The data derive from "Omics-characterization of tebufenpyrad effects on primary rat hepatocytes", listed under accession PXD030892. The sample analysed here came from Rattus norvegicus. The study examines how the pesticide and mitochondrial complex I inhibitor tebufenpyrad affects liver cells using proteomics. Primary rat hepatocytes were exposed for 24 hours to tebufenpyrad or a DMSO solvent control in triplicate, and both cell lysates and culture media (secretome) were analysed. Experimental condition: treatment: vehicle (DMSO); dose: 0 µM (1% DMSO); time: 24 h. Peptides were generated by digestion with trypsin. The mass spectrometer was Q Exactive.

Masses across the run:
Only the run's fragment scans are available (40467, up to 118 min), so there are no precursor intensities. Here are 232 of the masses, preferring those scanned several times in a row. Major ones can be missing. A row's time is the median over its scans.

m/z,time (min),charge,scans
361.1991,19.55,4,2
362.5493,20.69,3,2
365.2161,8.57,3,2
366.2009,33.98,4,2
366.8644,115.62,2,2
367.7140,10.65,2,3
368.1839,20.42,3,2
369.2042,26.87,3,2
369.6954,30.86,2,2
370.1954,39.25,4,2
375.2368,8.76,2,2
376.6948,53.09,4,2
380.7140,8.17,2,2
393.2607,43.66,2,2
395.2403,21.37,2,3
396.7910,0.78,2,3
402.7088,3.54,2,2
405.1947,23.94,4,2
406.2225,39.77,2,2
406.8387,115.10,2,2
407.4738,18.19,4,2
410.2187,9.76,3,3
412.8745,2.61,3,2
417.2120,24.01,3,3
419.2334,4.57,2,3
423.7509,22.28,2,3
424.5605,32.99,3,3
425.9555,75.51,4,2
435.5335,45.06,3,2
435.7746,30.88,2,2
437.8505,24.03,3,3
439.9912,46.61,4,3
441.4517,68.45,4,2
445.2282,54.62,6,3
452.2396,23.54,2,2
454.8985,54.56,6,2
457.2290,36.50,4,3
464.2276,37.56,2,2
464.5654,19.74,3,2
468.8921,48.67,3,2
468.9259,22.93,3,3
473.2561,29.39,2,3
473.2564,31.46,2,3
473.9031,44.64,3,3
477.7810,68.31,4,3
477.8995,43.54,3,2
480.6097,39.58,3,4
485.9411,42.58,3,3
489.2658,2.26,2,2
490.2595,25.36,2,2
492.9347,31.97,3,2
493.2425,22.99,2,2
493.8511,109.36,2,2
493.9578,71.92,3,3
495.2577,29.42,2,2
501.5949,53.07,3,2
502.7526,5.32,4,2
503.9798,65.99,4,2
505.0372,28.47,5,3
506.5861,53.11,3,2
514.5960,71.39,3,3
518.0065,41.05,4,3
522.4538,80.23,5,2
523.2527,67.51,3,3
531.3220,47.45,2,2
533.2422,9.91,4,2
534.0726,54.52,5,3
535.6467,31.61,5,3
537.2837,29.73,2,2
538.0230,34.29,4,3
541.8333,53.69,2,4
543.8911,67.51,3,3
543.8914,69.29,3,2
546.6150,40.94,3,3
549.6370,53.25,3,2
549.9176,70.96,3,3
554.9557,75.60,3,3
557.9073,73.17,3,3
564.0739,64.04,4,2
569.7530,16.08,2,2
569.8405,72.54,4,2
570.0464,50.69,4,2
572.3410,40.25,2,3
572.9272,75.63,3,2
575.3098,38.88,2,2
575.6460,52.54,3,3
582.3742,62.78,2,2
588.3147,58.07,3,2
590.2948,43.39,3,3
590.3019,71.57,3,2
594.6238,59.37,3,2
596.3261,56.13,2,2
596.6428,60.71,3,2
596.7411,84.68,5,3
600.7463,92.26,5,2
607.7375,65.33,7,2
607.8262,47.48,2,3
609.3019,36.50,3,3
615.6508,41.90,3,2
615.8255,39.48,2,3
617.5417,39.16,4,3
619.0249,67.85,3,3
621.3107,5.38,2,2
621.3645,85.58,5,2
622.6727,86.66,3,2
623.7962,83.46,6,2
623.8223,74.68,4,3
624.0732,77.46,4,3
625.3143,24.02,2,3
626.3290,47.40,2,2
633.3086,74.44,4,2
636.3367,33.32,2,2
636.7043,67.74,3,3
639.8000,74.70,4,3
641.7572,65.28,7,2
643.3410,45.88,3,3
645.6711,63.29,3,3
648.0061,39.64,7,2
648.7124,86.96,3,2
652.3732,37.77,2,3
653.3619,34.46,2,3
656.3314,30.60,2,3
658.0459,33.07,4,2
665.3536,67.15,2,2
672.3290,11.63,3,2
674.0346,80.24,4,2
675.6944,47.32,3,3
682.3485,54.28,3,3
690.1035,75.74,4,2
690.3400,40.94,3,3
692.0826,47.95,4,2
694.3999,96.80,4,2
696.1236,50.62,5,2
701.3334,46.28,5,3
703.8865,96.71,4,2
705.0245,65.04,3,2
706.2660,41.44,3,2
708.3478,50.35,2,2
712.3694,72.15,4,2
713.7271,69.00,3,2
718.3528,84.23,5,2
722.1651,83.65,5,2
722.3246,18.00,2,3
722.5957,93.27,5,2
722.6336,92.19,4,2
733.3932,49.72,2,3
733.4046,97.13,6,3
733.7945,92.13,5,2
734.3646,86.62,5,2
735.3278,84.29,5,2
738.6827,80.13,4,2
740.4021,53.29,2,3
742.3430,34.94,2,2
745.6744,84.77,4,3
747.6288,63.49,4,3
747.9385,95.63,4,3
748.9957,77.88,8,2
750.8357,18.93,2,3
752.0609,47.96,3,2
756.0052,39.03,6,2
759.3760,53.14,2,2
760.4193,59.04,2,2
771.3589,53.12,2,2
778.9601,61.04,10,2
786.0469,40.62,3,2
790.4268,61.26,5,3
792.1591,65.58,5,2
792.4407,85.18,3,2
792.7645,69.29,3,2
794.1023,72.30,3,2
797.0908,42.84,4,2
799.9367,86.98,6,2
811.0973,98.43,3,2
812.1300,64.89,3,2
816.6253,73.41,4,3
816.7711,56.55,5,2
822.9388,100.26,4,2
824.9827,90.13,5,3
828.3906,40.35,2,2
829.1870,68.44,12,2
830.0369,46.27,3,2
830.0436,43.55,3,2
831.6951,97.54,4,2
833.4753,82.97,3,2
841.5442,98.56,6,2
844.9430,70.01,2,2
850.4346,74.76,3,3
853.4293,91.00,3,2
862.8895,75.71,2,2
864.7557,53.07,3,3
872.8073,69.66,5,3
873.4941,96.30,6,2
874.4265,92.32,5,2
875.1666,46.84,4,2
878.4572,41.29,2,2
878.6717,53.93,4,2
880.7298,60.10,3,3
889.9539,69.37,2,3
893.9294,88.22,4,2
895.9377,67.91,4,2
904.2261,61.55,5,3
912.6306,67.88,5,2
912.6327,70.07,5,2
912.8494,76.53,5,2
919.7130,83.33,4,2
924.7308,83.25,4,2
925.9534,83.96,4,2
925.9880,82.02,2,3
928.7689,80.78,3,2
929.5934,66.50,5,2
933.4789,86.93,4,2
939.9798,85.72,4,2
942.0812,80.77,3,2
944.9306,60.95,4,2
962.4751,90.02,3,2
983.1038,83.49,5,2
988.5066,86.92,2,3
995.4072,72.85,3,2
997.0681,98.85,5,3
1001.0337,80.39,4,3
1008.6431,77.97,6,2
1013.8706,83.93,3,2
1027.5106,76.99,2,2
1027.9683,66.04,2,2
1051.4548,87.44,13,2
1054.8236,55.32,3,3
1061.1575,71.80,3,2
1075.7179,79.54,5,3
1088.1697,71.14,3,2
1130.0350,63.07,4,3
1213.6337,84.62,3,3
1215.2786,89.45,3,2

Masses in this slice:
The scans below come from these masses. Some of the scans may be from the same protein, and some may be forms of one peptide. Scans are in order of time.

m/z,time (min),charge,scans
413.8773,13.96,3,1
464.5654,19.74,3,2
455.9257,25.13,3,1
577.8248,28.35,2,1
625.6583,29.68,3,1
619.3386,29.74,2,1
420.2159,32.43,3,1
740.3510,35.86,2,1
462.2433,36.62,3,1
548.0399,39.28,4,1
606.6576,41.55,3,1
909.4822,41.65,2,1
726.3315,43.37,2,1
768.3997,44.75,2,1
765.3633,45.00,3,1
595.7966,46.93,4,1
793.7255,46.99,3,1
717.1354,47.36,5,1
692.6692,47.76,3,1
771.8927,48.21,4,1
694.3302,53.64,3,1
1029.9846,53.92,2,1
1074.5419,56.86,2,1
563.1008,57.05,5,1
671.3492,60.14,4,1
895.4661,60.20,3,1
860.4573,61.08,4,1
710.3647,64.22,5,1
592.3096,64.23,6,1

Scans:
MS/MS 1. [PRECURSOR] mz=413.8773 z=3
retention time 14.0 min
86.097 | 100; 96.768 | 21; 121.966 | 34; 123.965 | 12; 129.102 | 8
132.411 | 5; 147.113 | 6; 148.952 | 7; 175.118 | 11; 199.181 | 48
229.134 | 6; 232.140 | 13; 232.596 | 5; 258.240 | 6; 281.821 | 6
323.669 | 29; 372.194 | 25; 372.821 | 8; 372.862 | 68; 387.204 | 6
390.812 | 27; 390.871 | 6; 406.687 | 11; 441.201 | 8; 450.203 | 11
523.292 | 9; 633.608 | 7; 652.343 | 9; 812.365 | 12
Annotation: 175.12 y1 | 232.14 y2 | 523.29 y4 | 652.34 y5 | 812.37 y6 | 406.69 y6^2 | 450.20 y7^2 | 441.20 y7-H2O^2 | 199.18 a2 | 86.10 L/I immonium
Suggested sequence: LLNSC[+57.0215]EYKGR
Posterior probability: 0.99
Source protein: T-kininogen 1 (Map1, P01048) (or a close relative)

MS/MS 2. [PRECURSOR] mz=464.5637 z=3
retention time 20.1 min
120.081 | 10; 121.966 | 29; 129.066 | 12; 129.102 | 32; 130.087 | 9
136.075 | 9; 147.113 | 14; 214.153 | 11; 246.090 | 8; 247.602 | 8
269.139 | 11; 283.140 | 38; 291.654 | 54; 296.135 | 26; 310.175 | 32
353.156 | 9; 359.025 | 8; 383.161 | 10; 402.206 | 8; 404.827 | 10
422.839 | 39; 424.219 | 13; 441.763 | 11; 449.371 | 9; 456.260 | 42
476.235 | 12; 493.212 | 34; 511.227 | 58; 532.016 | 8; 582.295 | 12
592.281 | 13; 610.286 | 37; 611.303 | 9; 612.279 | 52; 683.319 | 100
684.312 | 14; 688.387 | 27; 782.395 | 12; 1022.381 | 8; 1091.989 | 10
Annotation: 147.11 y1 | 310.18 y2 | 424.22 y3 | 612.28 y5 | 683.32 y6 | 782.40 y7 | 296.14 b3 | 511.23 b5 | 610.29 b6 | 129.10 y1-H2O | 130.09 y1-NH3 | 493.21 b5-H2O | 247.60 b5-NH3^2 | 592.28 b6-H2O | 129.07 int. AG | 246.09 int. MN | 353.16 int. HSQ | 136.08 Y immonium
Suggested sequence: SAHSQVVAGMNYK
Posterior probability: 0.99
Source protein: T-kininogen 1 (Map1, P01048) (or a close relative)

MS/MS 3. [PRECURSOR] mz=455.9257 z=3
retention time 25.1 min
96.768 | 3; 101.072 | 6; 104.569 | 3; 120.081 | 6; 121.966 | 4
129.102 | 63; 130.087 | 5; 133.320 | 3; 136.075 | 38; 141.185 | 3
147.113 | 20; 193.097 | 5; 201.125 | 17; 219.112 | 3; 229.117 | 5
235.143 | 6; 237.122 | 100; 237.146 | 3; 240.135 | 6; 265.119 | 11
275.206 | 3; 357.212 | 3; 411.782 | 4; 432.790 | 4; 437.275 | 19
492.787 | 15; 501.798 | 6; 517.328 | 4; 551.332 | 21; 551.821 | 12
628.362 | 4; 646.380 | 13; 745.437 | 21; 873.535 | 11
Annotation: 147.11 y1 | 275.21 y2 | 517.33 y4 | 646.38 y5 | 745.44 y6 | 873.54 y7 | 437.28 y7^2 | 501.80 y8^2 | 551.33 y9^2 | 265.12 b2 | 129.10 y1-H2O | 130.09 y1-NH3 | 628.36 y5-H2O | 492.79 y8-H2O^2 | 237.12 a2 | 201.13 int. VE-CO | 229.12 int. VE | 357.21 int. VEK | 136.08 Y immonium
Suggested sequence: TYVEKVEELKK
Posterior probability: 0.99
Source protein: Acyl-CoA-binding protein (Dbi, P11030)

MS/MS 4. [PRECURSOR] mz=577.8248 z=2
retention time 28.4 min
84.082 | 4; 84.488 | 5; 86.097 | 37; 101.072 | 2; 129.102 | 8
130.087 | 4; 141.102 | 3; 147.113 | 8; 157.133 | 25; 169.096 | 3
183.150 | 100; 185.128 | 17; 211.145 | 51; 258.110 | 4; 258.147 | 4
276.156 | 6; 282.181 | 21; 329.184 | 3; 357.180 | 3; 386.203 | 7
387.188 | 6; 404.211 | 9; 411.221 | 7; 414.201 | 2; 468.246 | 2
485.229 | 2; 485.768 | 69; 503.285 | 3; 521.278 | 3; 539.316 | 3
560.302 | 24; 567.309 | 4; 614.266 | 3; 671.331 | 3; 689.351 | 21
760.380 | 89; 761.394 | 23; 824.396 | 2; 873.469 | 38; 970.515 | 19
Annotation: 147.11 y1 | 276.16 y2 | 404.21 y3 | 503.29 y4 | 560.30 y5 | 689.35 y6 | 760.38 y7 | 873.47 y8 | 970.52 y9 | 485.77 y9^2 | 521.28 y10^2 | 185.13 b2 | 282.18 b3 | 129.10 y1-H2O | 130.09 y1-NH3 | 258.15 y2-H2O | 386.20 y3-H2O | 387.19 y3-NH3 | 671.33 y6-H2O | 157.13 a2 | 141.10 int. AP-CO | 169.10 int. AP | 183.15 int. PL-CO | 211.15 int. PL | 258.11 int. QE | 411.22 int. PLAE | 414.20 int. EGVQ | 468.25 int. PLAEG | 84.08 K-NH3 immonium | 86.10 L/I immonium | 101.07 Q immonium
Suggested sequence: LAPLAEGVQEK
Posterior probability: 0.99
Source protein: Apolipoprotein A-IV (Apoa4, P02651)

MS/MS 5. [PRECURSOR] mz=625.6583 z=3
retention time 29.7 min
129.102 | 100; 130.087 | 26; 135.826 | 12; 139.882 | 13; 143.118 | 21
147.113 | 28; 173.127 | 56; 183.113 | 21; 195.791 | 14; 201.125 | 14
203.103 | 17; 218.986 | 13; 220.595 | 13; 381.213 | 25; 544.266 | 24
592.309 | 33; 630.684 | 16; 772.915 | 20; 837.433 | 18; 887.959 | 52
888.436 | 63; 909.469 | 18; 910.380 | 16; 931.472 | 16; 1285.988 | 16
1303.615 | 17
Annotation: 147.11 y1 | 381.21 y3 | 544.27 y4 | 772.92 y14^2 | 837.43 y15^2 | 887.96 y16^2 | 201.13 b2 | 129.10 y1-H2O | 130.09 y1-NH3 | 183.11 b2-H2O | 173.13 a2
Suggested sequence: VTEGTKKDGAETLYSFK selected as M+1
Posterior probability: 0.90
Source protein: T-kininogen 1 (Map1, P01048) (or a close relative)

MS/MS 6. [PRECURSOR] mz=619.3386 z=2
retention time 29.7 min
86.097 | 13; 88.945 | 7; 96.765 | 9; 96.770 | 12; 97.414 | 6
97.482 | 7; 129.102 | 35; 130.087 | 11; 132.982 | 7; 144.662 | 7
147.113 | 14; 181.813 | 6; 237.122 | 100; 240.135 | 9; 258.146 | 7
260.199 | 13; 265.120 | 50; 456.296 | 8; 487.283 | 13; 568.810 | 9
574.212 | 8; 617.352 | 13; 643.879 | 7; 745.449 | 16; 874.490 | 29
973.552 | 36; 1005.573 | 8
Relative to scan 3, this peptide measures about 128.09 Da lighter. The peaks in common include scan 3's b2 and y1. Shifted by that mass, divided by the ion's charge: that scan's y6 to 617.35 (y5 here), y7 to 745.45 (y6 here), y9^2 to 487.28 (y8^2 here).
Annotation: 147.11 y1 | 260.20 y2 | 617.35 y5 | 745.45 y6 | 874.49 y7 | 973.55 y8 | 487.28 y8^2 | 568.81 y9^2 | 265.12 b2 | 129.10 y1-H2O | 130.09 y1-NH3 | 237.12 a2 | 240.14 int. EK-H2O | 258.15 int. EK | 86.10 L/I immonium
Suggested sequence: TYVEKVEELK
Posterior probability: 0.99
Source protein: Acyl-CoA-binding protein (Dbi, P11030)

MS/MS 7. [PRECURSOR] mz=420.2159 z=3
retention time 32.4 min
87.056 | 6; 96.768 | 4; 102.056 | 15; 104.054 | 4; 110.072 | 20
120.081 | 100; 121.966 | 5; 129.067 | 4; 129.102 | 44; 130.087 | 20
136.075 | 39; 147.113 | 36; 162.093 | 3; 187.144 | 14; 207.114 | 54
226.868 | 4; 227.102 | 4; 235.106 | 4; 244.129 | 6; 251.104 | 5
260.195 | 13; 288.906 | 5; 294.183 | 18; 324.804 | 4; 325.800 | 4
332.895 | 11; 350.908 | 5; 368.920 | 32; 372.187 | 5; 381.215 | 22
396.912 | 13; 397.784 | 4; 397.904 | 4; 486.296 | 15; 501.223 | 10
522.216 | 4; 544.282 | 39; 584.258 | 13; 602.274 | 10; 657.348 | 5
Annotation: 147.11 y1 | 294.18 y2 | 381.22 y3 | 544.28 y4 | 657.35 y5 | 244.13 b2 | 372.19 b4 | 501.22 b5 | 602.27 b6 | 129.10 y1-H2O | 130.09 y1-NH3 | 227.10 b2-NH3 | 584.26 b6-H2O | 129.07 int. GA | 207.11 int. SF-CO | 235.11 int. SF | 251.10 int. YS | 102.06 E immonium | 120.08 F immonium | 136.08 Y immonium
Suggested sequence: KDGAETLYSFK
Posterior probability: 0.99
Source protein: T-kininogen 1 (Map1, P01048) (or a close relative)

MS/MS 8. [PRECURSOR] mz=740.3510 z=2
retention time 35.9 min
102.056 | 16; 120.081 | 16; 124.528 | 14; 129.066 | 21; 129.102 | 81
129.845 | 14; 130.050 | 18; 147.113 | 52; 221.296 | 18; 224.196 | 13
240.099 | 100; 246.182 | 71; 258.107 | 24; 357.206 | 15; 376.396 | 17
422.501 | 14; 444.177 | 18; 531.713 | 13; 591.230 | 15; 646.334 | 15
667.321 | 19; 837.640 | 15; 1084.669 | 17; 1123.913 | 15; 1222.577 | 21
Annotation: 147.11 y1 | 246.18 y2 | 646.33 y6 | 1222.58 y11 | 130.05 b1 | 258.11 b2 | 444.18 b4 | 591.23 b5 | 129.10 y1-H2O | 667.32 y12-NH3^2 | 240.10 b2-H2O | 102.06 a1 | 120.08 F immonium
Suggested sequence: [+42.0106]-SQADFDKAAEEVK
Posterior probability: 0.99
Source protein: Acyl-CoA-binding protein (Dbi, P11030)

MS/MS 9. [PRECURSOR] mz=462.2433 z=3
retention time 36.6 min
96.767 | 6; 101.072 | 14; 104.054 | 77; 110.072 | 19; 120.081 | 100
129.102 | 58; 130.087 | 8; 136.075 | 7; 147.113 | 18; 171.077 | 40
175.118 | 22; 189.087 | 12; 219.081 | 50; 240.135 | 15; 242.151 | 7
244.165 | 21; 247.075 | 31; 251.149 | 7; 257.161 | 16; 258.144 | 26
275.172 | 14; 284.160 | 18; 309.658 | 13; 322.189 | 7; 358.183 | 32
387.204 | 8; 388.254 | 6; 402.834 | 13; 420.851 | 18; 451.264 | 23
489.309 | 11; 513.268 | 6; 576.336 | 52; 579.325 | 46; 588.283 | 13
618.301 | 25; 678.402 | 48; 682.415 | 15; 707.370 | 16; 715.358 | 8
Annotation: 147.11 y1 | 275.17 y2 | 388.25 y3 | 489.31 y4 | 576.34 y5 | 707.37 y6 | 258.14 b2 | 129.10 y1-H2O | 130.09 y1-NH3 | 257.16 y2-H2O | 240.14 b2-H2O | 513.27 b5-H2O | 101.07 Q immonium | 104.05 M immonium | 120.08 F immonium
Suggested sequence: EKVSSFMSTLQK
Posterior probability: 0.99
Source protein: Apolipoprotein A-IV (Apoa4, P02651)

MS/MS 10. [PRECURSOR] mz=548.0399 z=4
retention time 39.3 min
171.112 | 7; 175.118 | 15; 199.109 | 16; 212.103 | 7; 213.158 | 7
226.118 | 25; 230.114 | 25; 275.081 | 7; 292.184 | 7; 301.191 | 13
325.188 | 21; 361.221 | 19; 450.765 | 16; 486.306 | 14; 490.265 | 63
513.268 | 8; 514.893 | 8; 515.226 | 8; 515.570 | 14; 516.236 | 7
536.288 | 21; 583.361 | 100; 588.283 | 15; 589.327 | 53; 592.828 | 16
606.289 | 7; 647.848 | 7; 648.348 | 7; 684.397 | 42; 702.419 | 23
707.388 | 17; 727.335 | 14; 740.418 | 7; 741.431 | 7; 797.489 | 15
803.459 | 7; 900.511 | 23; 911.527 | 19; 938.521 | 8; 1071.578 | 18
Annotation: 301.19 y3 | 486.31 y5 | 583.36 y6 | 292.18 y6^2 | 684.40 y7 | 797.49 y8 | 911.53 y9 | 1071.58 y10 | 536.29 y10^2 | 592.83 y11^2 | 707.39 y13^2 | 606.29 b5 | 647.85 y12-H2O^2 | 648.35 y12-NH3^2 | 588.28 b5-H2O | 171.11 int. VA | 199.11 int. TP | 212.10 int. TQ-H2O | 230.11 int. TQ | 275.08 int. C[+57.0215]N
Suggested sequence: ENKFSVATQIC[+57.0215]NITPGKGPK
Posterior probability: 0.99
Source protein: T-kininogen 1 (Map1, P01048) (or a close relative)

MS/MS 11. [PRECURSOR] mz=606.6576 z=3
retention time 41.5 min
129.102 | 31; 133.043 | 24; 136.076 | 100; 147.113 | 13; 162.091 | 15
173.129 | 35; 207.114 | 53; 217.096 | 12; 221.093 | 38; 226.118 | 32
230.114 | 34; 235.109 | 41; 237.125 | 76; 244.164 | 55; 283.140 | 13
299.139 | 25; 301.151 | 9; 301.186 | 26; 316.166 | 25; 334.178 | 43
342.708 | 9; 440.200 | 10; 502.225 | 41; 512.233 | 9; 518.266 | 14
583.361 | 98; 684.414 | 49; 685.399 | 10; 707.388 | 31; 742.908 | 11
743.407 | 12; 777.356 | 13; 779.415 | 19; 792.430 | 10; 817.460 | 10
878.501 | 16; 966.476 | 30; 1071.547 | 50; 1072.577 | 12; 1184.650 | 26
Compared with scan 10, this peptide measures about 371.18 Da lighter. Shared peaks include scan 10's y3, y6, y7 and y13^2. Moved by the same mass: scan 10's b5 to 235.11 (b2 here).
Annotation: 147.11 y1 | 244.16 y2 | 301.19 y3 | 583.36 y6 | 684.41 y7 | 342.71 y7^2 | 1071.55 y10 | 1184.65 y11 | 707.39 y13^2 | 742.91 y14^2 | 792.43 y15^2 | 235.11 b2 | 334.18 b3 | 129.10 y1-H2O | 217.10 b2-H2O | 316.17 b3-H2O | 207.11 a2 | 230.11 int. TQ | 283.14 int. ATQ-H2O | 301.15 int. ATQ | 133.04 C(cam) immonium | 743.41 y14^2 M+1
Suggested sequence: FSVATQIC[+57.0215]NITPGKGPK
Posterior probability: 0.99
Source protein: T-kininogen 1 (Map1, P01048) (or a close relative)

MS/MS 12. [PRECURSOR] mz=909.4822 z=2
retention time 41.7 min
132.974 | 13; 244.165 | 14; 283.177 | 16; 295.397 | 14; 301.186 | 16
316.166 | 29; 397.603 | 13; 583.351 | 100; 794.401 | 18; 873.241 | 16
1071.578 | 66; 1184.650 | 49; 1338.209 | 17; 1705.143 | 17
The same neutral mass as scan 11, at another charge and at about the same time. Shared peaks include scan 11's y2, y3, y6 and y11.
Annotation: 244.17 y2 | 301.19 y3 | 583.35 y6 | 1071.58 y10 | 1184.65 y11 | 283.18 y3-H2O | 316.17 b3-H2O
Suggested sequence: FSVATQIC[+57.0215]NITPGKGPK
Posterior probability: 0.90
Source protein: T-kininogen 1 (Map1, P01048) (or a close relative)

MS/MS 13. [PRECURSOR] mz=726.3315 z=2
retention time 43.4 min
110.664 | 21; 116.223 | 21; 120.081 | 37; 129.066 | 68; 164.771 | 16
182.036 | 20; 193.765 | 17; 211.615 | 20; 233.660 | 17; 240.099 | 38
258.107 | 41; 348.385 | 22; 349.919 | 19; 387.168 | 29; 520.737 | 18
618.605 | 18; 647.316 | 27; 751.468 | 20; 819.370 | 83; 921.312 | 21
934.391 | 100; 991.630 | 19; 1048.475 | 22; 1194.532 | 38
Annotation: 647.32 y5 | 819.37 y7 | 934.39 y8 | 1194.53 y10 | 258.11 b2 | 240.10 b2-H2O | 387.17 b3-H2O | 120.08 F immonium
Suggested sequence: EQFLDGDAWTNR
Posterior probability: 0.90
Source protein: Calreticulin (Calr, P18418)

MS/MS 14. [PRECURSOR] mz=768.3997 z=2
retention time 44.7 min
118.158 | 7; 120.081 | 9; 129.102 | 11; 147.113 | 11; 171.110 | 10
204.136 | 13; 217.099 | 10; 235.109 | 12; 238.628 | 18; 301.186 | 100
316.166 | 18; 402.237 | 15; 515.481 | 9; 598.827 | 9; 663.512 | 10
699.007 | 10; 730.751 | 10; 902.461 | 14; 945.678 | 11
Against scan 11, this peptide measures about 282.17 Da lighter. The peaks in common include that scan's b2 and y1. Shifted by that mass: that scan's y7 to 402.24 (y4 here).
Annotation: 147.11 y1 | 204.14 y2 | 301.19 y3 | 402.24 y4 | 902.46 y8 | 235.11 b2 | 129.10 y1-H2O | 217.10 b2-H2O | 316.17 b3-H2O | 120.08 F immonium
Suggested sequence: FSVATQIC[+57.0215]NITPGK
Posterior probability: 0.90
Source protein: T-kininogen 1 (Map1, P01048) (or a close relative)

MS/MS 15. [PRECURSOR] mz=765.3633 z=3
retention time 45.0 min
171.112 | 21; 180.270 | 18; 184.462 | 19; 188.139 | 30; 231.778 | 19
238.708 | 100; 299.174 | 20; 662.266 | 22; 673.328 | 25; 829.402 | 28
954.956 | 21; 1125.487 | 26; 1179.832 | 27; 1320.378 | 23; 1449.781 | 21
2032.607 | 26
Annotation: 673.33 y5 | 954.96 y15^2 | 171.11 b2 | 299.17 b3
Suggested sequence: LGQSLNC[+57.0215]NANVYMRPWENK
Posterior probability: 0.60
Other contenders: something else (0.40)
Source protein: T-kininogen 1 (Map1, P01048) (or a close relative), if the peptide is right

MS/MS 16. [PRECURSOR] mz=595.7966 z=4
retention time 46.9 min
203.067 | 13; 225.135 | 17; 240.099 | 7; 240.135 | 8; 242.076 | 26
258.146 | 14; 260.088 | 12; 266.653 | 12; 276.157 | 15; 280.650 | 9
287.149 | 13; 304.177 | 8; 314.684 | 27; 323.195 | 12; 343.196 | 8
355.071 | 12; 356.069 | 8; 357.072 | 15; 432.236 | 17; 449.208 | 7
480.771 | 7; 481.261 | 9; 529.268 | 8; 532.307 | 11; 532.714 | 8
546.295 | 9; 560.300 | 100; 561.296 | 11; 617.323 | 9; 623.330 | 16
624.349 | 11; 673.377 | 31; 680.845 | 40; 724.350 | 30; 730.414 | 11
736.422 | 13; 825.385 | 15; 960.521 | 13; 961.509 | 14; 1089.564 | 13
Annotation: 276.16 y2 | 623.33 y5 | 736.42 y6 | 960.52 y8 | 480.77 y8^2 | 1089.56 y9 | 680.85 y12^2 | 724.35 y13^2 | 825.39 y15^2 | 304.18 b2 | 432.24 b3 | 560.30 b4 | 280.65 b4^2 | 673.38 b5 | 258.15 y2-H2O | 287.15 b2-NH3 | 203.07 int. SD | 242.08 int. GSD-H2O | 260.09 int. GSD
Suggested sequence: FRQQLGSDSGDVESHLSFLEK selected as M+1
Posterior probability: 0.99
Source protein: Apolipoprotein A-IV (Apoa4, P02651)

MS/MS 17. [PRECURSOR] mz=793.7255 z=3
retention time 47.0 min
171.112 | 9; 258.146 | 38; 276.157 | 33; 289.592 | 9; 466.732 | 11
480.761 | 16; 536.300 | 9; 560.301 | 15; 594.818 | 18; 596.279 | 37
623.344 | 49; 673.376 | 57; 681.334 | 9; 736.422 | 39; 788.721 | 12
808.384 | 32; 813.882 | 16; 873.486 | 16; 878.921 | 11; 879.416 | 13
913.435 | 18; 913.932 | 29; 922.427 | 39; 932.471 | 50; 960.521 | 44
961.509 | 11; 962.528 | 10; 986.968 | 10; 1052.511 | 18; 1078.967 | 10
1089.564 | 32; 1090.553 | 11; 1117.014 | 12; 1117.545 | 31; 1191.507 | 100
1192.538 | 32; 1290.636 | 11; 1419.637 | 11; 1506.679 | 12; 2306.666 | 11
Annotation: 276.16 y2 | 536.30 y4 | 623.34 y5 | 736.42 y6 | 873.49 y7 | 960.52 y8 | 480.76 y8^2 | 1089.56 y9 | 594.82 y10^2 | 560.30 b4 | 673.38 b5 | 932.47 b8 | 466.73 b8^2 | 596.28 b11^2 | 1419.64 b13 | 1506.68 b14 | 878.92 b16^2 | 922.43 b17^2 | 1052.51 b19^2 | 1117.01 b20^2 | 258.15 y2-H2O | 913.44 b17-H2O^2 | 913.93 b17-NH3^2 | 986.97 b18-H2O^2 | 171.11 int. LG | 879.42 b16^2 M+1
Suggested sequence: FRQQLGSDSGDVESHLSFLEK
Posterior probability: 0.99
Source protein: Apolipoprotein A-IV (Apoa4, P02651)

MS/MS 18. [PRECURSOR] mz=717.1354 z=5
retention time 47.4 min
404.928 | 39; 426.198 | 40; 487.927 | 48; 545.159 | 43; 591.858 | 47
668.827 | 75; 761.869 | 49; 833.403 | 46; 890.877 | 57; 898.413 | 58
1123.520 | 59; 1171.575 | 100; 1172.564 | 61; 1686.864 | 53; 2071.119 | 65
Annotation: 1123.52 y8 | 668.83 y10^2 | 898.41 y14^2
Suggested sequence: TELTADC[+57.0215]ETKHLGQSLNC[+57.0215]NANVYMRPWENK selected as M+2
Posterior probability: 0.60
Other contenders: something else (0.40)
Source protein: T-kininogen 1 (Map1, P01048) (or a close relative), if the peptide is right

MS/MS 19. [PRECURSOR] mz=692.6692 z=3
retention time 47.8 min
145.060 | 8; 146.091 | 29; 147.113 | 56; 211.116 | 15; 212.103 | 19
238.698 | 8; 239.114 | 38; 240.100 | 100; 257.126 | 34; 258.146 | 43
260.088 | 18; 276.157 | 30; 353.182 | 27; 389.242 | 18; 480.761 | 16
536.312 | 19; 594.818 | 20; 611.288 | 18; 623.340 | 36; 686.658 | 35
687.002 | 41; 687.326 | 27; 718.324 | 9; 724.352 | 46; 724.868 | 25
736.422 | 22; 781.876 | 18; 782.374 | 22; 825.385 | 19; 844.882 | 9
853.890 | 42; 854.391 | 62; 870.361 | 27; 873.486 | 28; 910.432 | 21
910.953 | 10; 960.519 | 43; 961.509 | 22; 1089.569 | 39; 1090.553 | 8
Compared with scan 17, the neutral mass is about 303.17 Da lighter. Recurring here: scan 17's y4, y5, y6, y7, y8, y8^2, y9 and y10^2. Shifted by that mass: scan 17's b4 to 257.13 (b2 here).
Annotation: 147.11 y1 | 276.16 y2 | 389.24 y3 | 536.31 y4 | 623.34 y5 | 736.42 y6 | 873.49 y7 | 960.52 y8 | 480.76 y8^2 | 1089.57 y9 | 594.82 y10^2 | 724.35 y13^2 | 781.88 y14^2 | 825.39 y15^2 | 853.89 y16^2 | 910.43 y17^2 | 257.13 b2 | 258.15 y2-H2O | 844.88 y16-H2O^2 | 239.11 b2-H2O | 240.10 b2-NH3 | 353.18 b3-NH3 | 611.29 b6-H2O | 870.36 b9-H2O | 718.32 b14-H2O^2 | 686.66 precursor-H2O^3 | 687.00 precursor-NH3^3 | 145.06 int. GS | 260.09 int. GSD | 782.37 y14^2 M+1 | 854.39 y16^2 M+1
Suggested sequence: QQLGSDSGDVESHLSFLEK
Posterior probability: 0.99
Source protein: Apolipoprotein A-IV (Apoa4, P02651)

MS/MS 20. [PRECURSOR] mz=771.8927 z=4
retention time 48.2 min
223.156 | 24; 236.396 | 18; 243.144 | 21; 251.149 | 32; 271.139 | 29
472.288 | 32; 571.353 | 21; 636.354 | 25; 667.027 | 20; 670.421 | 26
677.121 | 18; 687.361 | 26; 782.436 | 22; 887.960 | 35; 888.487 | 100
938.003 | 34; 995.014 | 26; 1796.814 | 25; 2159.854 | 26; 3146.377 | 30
Annotation: 472.29 y4 | 571.35 y5 | 670.42 y6 | 887.96 y14^2 | 251.15 b2 | 636.35 b6 | 223.16 a2
Suggested sequence: HLGQSLNC[+57.0215]NANVYMRPWENKVVPTVR selected as M+2
Posterior probability: 0.30
Other contenders: HLGQSLNC[+57.0215]NAN[+0.9840]VYMRPWENKVVPTVR selected as M+1 (0.15); HLGQSLNC[+57.0215]NANVYMRPWEN[+0.9840]KVVPTVR selected as M+1 (0.15); something else (0.40)
A deamidated peptide is hard to tell from a heavier isotope of the unmodified one.
Source protein: T-kininogen 1 (Map1, P01048) (or a close relative), if the peptide is right

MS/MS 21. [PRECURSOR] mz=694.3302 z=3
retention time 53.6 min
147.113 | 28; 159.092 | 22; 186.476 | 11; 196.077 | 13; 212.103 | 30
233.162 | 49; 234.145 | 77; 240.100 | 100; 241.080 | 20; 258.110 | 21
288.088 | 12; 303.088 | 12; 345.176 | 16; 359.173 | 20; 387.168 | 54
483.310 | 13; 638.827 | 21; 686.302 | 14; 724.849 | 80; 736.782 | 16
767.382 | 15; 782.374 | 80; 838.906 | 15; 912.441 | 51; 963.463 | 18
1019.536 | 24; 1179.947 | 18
Annotation: 147.11 y1 | 234.15 y2 | 1019.54 y8 | 638.83 y10^2 | 724.85 y12^2 | 782.37 y13^2 | 838.91 y14^2 | 912.44 y15^2 | 258.11 b2 | 345.18 y3-H2O | 240.10 b2-H2O | 241.08 b2-NH3 | 387.17 b3-H2O | 359.17 int. AWT | 159.09 W immonium
Suggested sequence: EQFLDGDAWTNRWVESK
Posterior probability: 0.99
Source protein: Calreticulin (Calr, P18418)

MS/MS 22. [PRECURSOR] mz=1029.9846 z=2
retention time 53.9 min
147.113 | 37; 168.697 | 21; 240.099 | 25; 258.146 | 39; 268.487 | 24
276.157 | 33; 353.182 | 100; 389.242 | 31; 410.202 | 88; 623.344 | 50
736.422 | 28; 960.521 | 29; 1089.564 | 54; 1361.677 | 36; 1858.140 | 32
Against scan 19, the neutral mass is about 17.03 Da lighter. The peaks in common include that scan's y1, y2, y3, y5, y6, y8 and y9. Shifted by that mass: scan 19's b2 to 240.10.
Annotation: 147.11 y1 | 276.16 y2 | 389.24 y3 | 623.34 y5 | 736.42 y6 | 960.52 y8 | 1089.56 y9 | 240.10 b2 | 353.18 b3 | 410.20 b4 | 258.15 y2-H2O
Suggested sequence: [-17.0265]-QQLGSDSGDVESHLSFLEK
Posterior probability: 0.99
Source protein: Apolipoprotein A-IV (Apoa4, P02651)

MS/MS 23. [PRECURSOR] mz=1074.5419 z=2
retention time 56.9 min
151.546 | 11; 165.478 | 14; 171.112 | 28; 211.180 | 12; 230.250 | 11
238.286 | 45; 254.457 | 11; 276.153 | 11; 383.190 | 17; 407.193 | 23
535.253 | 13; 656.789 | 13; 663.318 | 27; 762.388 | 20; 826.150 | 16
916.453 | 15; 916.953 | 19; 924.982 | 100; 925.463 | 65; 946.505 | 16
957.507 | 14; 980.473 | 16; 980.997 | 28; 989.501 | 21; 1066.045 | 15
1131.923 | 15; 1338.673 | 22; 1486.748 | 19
Annotation: 276.15 y2 | 407.19 y3 | 535.25 y4 | 663.32 y5 | 762.39 y6 | 946.51 y8 | 1338.67 y11 | 924.98 y16^2 | 989.50 y17^2 | 171.11 b2 | 957.51 b9 | 916.45 y16-NH3^2 | 980.47 y17-H2O^2 | 981.00 y17-NH3^2 | 1066.05 precursor-NH3^2 | 916.95 y16-NH3^2 M+1
Suggested sequence: AVEPLGDKFNMALVQQMEK
Posterior probability: 0.99
Source protein: Apolipoprotein A-IV (Apoa4, P02651)

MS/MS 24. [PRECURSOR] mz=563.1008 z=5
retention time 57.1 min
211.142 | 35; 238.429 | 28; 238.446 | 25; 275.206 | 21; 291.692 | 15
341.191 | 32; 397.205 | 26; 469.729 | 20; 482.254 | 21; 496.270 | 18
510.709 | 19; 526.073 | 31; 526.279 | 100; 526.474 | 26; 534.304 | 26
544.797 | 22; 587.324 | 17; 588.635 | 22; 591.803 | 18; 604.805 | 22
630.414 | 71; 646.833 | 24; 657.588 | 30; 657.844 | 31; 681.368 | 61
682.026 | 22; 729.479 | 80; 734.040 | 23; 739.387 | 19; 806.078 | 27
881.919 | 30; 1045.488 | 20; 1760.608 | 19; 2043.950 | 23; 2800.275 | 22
Annotation: 275.21 y2 | 534.30 y4 | 681.37 y5 | 341.19 y5^2 | 526.28 y9^2 | 591.80 y10^2 | 739.39 y19^3 | 806.08 y21^3 | 526.07 y23^5 | 646.83 y11-H2O^2
Suggested sequence: LAPLAEGVQEKLNHQMEGLAFQMKK selected as M+1
Posterior probability: 0.85
Other contenders: something else (0.15)
Source protein: Apolipoprotein A-IV (Apoa4, P02651)

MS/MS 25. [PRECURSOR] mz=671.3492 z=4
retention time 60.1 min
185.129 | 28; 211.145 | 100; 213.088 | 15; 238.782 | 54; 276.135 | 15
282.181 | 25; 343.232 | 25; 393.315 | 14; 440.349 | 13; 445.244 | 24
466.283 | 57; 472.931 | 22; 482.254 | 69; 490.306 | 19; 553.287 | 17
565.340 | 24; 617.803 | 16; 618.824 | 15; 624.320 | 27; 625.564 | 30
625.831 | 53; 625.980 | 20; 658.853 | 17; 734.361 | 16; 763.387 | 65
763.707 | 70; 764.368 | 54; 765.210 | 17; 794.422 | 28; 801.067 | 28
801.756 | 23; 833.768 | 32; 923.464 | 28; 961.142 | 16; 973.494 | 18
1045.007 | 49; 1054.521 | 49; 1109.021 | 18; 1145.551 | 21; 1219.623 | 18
Annotation: 553.29 y4 | 624.32 y5 | 794.42 y7 | 923.46 y8 | 1054.52 y9 | 763.39 y20^3 | 801.07 y21^3 | 185.13 b2 | 282.18 b3 | 973.49 b18^2
Suggested sequence: LAPLAEGVQEKLNHQMEGLAFQMK
Posterior probability: 0.90
Source protein: Apolipoprotein A-IV (Apoa4, P02651)

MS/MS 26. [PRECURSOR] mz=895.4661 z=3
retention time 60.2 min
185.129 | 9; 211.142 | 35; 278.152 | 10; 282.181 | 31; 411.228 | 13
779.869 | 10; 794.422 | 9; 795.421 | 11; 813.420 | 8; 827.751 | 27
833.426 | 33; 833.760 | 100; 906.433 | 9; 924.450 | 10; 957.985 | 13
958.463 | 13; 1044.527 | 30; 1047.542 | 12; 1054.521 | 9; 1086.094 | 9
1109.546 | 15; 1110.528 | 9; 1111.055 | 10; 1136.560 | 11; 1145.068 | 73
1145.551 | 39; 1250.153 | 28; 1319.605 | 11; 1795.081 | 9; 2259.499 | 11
Annotation: 278.15 y2 | 794.42 y7 | 1054.52 y9 | 1319.61 y11 | 1044.53 y18^2 | 833.43 y22^3 | 185.13 b2 | 282.18 b3 | 906.43 y8-NH3 | 795.42 y7 M+1 | 833.76 y22^3 M+1
Suggested sequence: LAPLAEGVQEKLNHQMEGLAFQMK selected as M+2
Posterior probability: 0.85
Other contenders: something else (0.15)
Source protein: Apolipoprotein A-IV (Apoa4, P02651)

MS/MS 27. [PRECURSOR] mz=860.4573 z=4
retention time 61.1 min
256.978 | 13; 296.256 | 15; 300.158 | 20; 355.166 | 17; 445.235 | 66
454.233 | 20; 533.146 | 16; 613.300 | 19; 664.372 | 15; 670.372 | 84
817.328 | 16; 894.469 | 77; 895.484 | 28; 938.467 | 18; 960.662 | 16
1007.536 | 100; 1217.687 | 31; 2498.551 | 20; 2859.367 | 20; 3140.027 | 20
Annotation: 445.24 y4 | 670.37 y6 | 613.30 b6 | 894.47 b9 | 1007.54 b10 | 1217.69 b12
Suggested sequence: KGSPDQPLALPLPEQVQEQVQEQVQPKPLES selected as M+2
Posterior probability: 0.60
Other contenders: something else (0.40)
Source protein: Apolipoprotein A-IV (Apoa4, P02651), if the peptide is right

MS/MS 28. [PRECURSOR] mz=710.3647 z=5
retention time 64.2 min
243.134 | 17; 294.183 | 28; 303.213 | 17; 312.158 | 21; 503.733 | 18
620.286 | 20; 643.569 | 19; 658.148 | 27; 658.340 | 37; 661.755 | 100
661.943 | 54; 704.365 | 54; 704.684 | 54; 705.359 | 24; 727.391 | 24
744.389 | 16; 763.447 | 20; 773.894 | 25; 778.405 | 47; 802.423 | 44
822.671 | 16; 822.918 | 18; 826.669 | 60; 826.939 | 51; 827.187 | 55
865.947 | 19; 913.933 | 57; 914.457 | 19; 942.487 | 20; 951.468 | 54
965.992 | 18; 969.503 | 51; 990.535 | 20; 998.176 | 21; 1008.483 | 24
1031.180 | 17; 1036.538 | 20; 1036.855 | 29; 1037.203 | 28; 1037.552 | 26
Annotation: 294.18 y2 | 865.95 y14^2 | 965.99 y16^2 | 998.18 y26^3 | 1036.54 y27^3 | 243.13 b2 | 951.47 y7-NH3
Suggested sequence: EIPVDSPELKEALGHSIAQLNAQHNHIFYFK selected as M+2
Posterior probability: 0.35
Other contenders: EIPVDSPELKEALGHSIAQLNAQHN[+0.9840]HIFYFK selected as M+1 (0.10); EIPVDSPELKEALGHSIAQLN[+0.9840]AQHNHIFYFK selected as M+1 (0.10); something else (0.45)
A deamidated peptide is hard to tell from a heavier isotope of the unmodified one.
Source protein: T-kininogen 1 (Map1, P01048), if the peptide is right

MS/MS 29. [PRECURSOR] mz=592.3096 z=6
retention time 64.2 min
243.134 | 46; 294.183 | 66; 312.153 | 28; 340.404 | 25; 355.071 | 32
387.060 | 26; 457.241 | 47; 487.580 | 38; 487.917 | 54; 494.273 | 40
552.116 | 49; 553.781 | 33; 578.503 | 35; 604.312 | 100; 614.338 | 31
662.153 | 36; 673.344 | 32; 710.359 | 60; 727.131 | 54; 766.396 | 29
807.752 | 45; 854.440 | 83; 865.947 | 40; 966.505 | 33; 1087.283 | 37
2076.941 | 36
Annotation: 294.18 y2 | 457.24 y3 | 604.31 y4 | 854.44 y6 | 766.40 y12^2 | 865.95 y14^2 | 243.13 b2 | 312.15 int. PVD
Suggested sequence: EIPVDSPELKEALGHSIAQLNAQHNHIFYFK selected as M+3
Posterior probability: 0.60
Other contenders: something else (0.40)
Source protein: T-kininogen 1 (Map1, P01048), if the peptide is right

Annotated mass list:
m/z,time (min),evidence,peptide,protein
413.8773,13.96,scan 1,LLNSC[+57.0215]EYKGR,Map1 (or a close relative)
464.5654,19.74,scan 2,SAHSQVVAGMNYK,Map1 (or a close relative)
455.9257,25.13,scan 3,TYVEKVEELKK,Dbi
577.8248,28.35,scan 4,LAPLAEGVQEK,Apoa4
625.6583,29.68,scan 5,VTEGTKKDGAETLYSFK selected as M+1,Map1 (or a close relative)
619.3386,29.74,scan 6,TYVEKVEELK,Dbi
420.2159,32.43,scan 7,KDGAETLYSFK,Map1 (or a close relative)
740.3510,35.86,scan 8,[+42.0106]-SQADFDKAAEEVK,Dbi
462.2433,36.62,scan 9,EKVSSFMSTLQK,Apoa4
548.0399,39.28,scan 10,ENKFSVATQIC[+57.0215]NITPGKGPK,Map1 (or a close relative)
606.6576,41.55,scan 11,FSVATQIC[+57.0215]NITPGKGPK,Map1 (or a close relative)
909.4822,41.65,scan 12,FSVATQIC[+57.0215]NITPGKGPK,Map1 (or a close relative)
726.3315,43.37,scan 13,EQFLDGDAWTNR,Calr
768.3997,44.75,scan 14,FSVATQIC[+57.0215]NITPGK,Map1 (or a close relative)
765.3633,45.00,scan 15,LGQSLNC[+57.0215]NANVYMRPWENK (uncertain),"Map1 (or a close relative), if the peptide is right"
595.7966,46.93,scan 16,FRQQLGSDSGDVESHLSFLEK selected as M+1,Apoa4
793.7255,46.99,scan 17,FRQQLGSDSGDVESHLSFLEK,Apoa4
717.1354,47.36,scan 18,TELTADC[+57.0215]ETKHLGQSLNC[+57.0215]NANVYMRPWENK selected as M+2 (uncertain),"Map1 (or a close relative), if the peptide is right"
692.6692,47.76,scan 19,QQLGSDSGDVESHLSFLEK,Apoa4
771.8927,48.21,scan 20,HLGQSLNC[+57.0215]NANVYMRPWENKVVPTVR selected as M+2 (only a guess),"Map1 (or a close relative), if the peptide is right"
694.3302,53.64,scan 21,EQFLDGDAWTNRWVESK,Calr
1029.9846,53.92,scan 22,[-17.0265]-QQLGSDSGDVESHLSFLEK,Apoa4
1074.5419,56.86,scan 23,AVEPLGDKFNMALVQQMEK,Apoa4
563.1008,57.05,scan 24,LAPLAEGVQEKLNHQMEGLAFQMKK selected as M+1,Apoa4
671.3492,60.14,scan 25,LAPLAEGVQEKLNHQMEGLAFQMK,Apoa4
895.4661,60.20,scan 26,LAPLAEGVQEKLNHQMEGLAFQMK selected as M+2,Apoa4
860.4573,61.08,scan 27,KGSPDQPLALPLPEQVQEQVQEQVQPKPLES selected as M+2 (uncertain),"Apoa4, if the peptide is right"
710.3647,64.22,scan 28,EIPVDSPELKEALGHSIAQLNAQHNHIFYFK selected as M+2 (only a guess),"Map1, if the peptide is right"
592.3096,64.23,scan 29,EIPVDSPELKEALGHSIAQLNAQHNHIFYFK selected as M+3 (uncertain),"Map1, if the peptide is right"

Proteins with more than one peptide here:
- Scans 1, 2, 5, 7, 10, 11, 12 and 14: 7 peptides of T-kininogen 1 (Map1, P01048). These scans cover residues 59-75, 115-134, 183-195 and 400-409 of its 430 residues. Each could also come from a close relative. Scans 15, 18, 20, 28 and 29 may belong here too.
- Scans 3, 6 and 8: 3 peptides of Acyl-CoA-binding protein (Dbi, P11030). These scans cover residues 2-14 and 73-83 of its 87 residues.
- Scans 4, 9, 16, 17, 19, 22, 23, 24, 25 and 26: 7 peptides of Apolipoprotein A-IV (Apoa4, P02651). These scans cover residues 223-247, 306-345 and 349-360 of its 391 residues. Scan 27 may belong here too.
- Scans 13 and 21: 2 peptides of Calreticulin (Calr, P18418). These scans cover residues 25-41 of its 416 residues.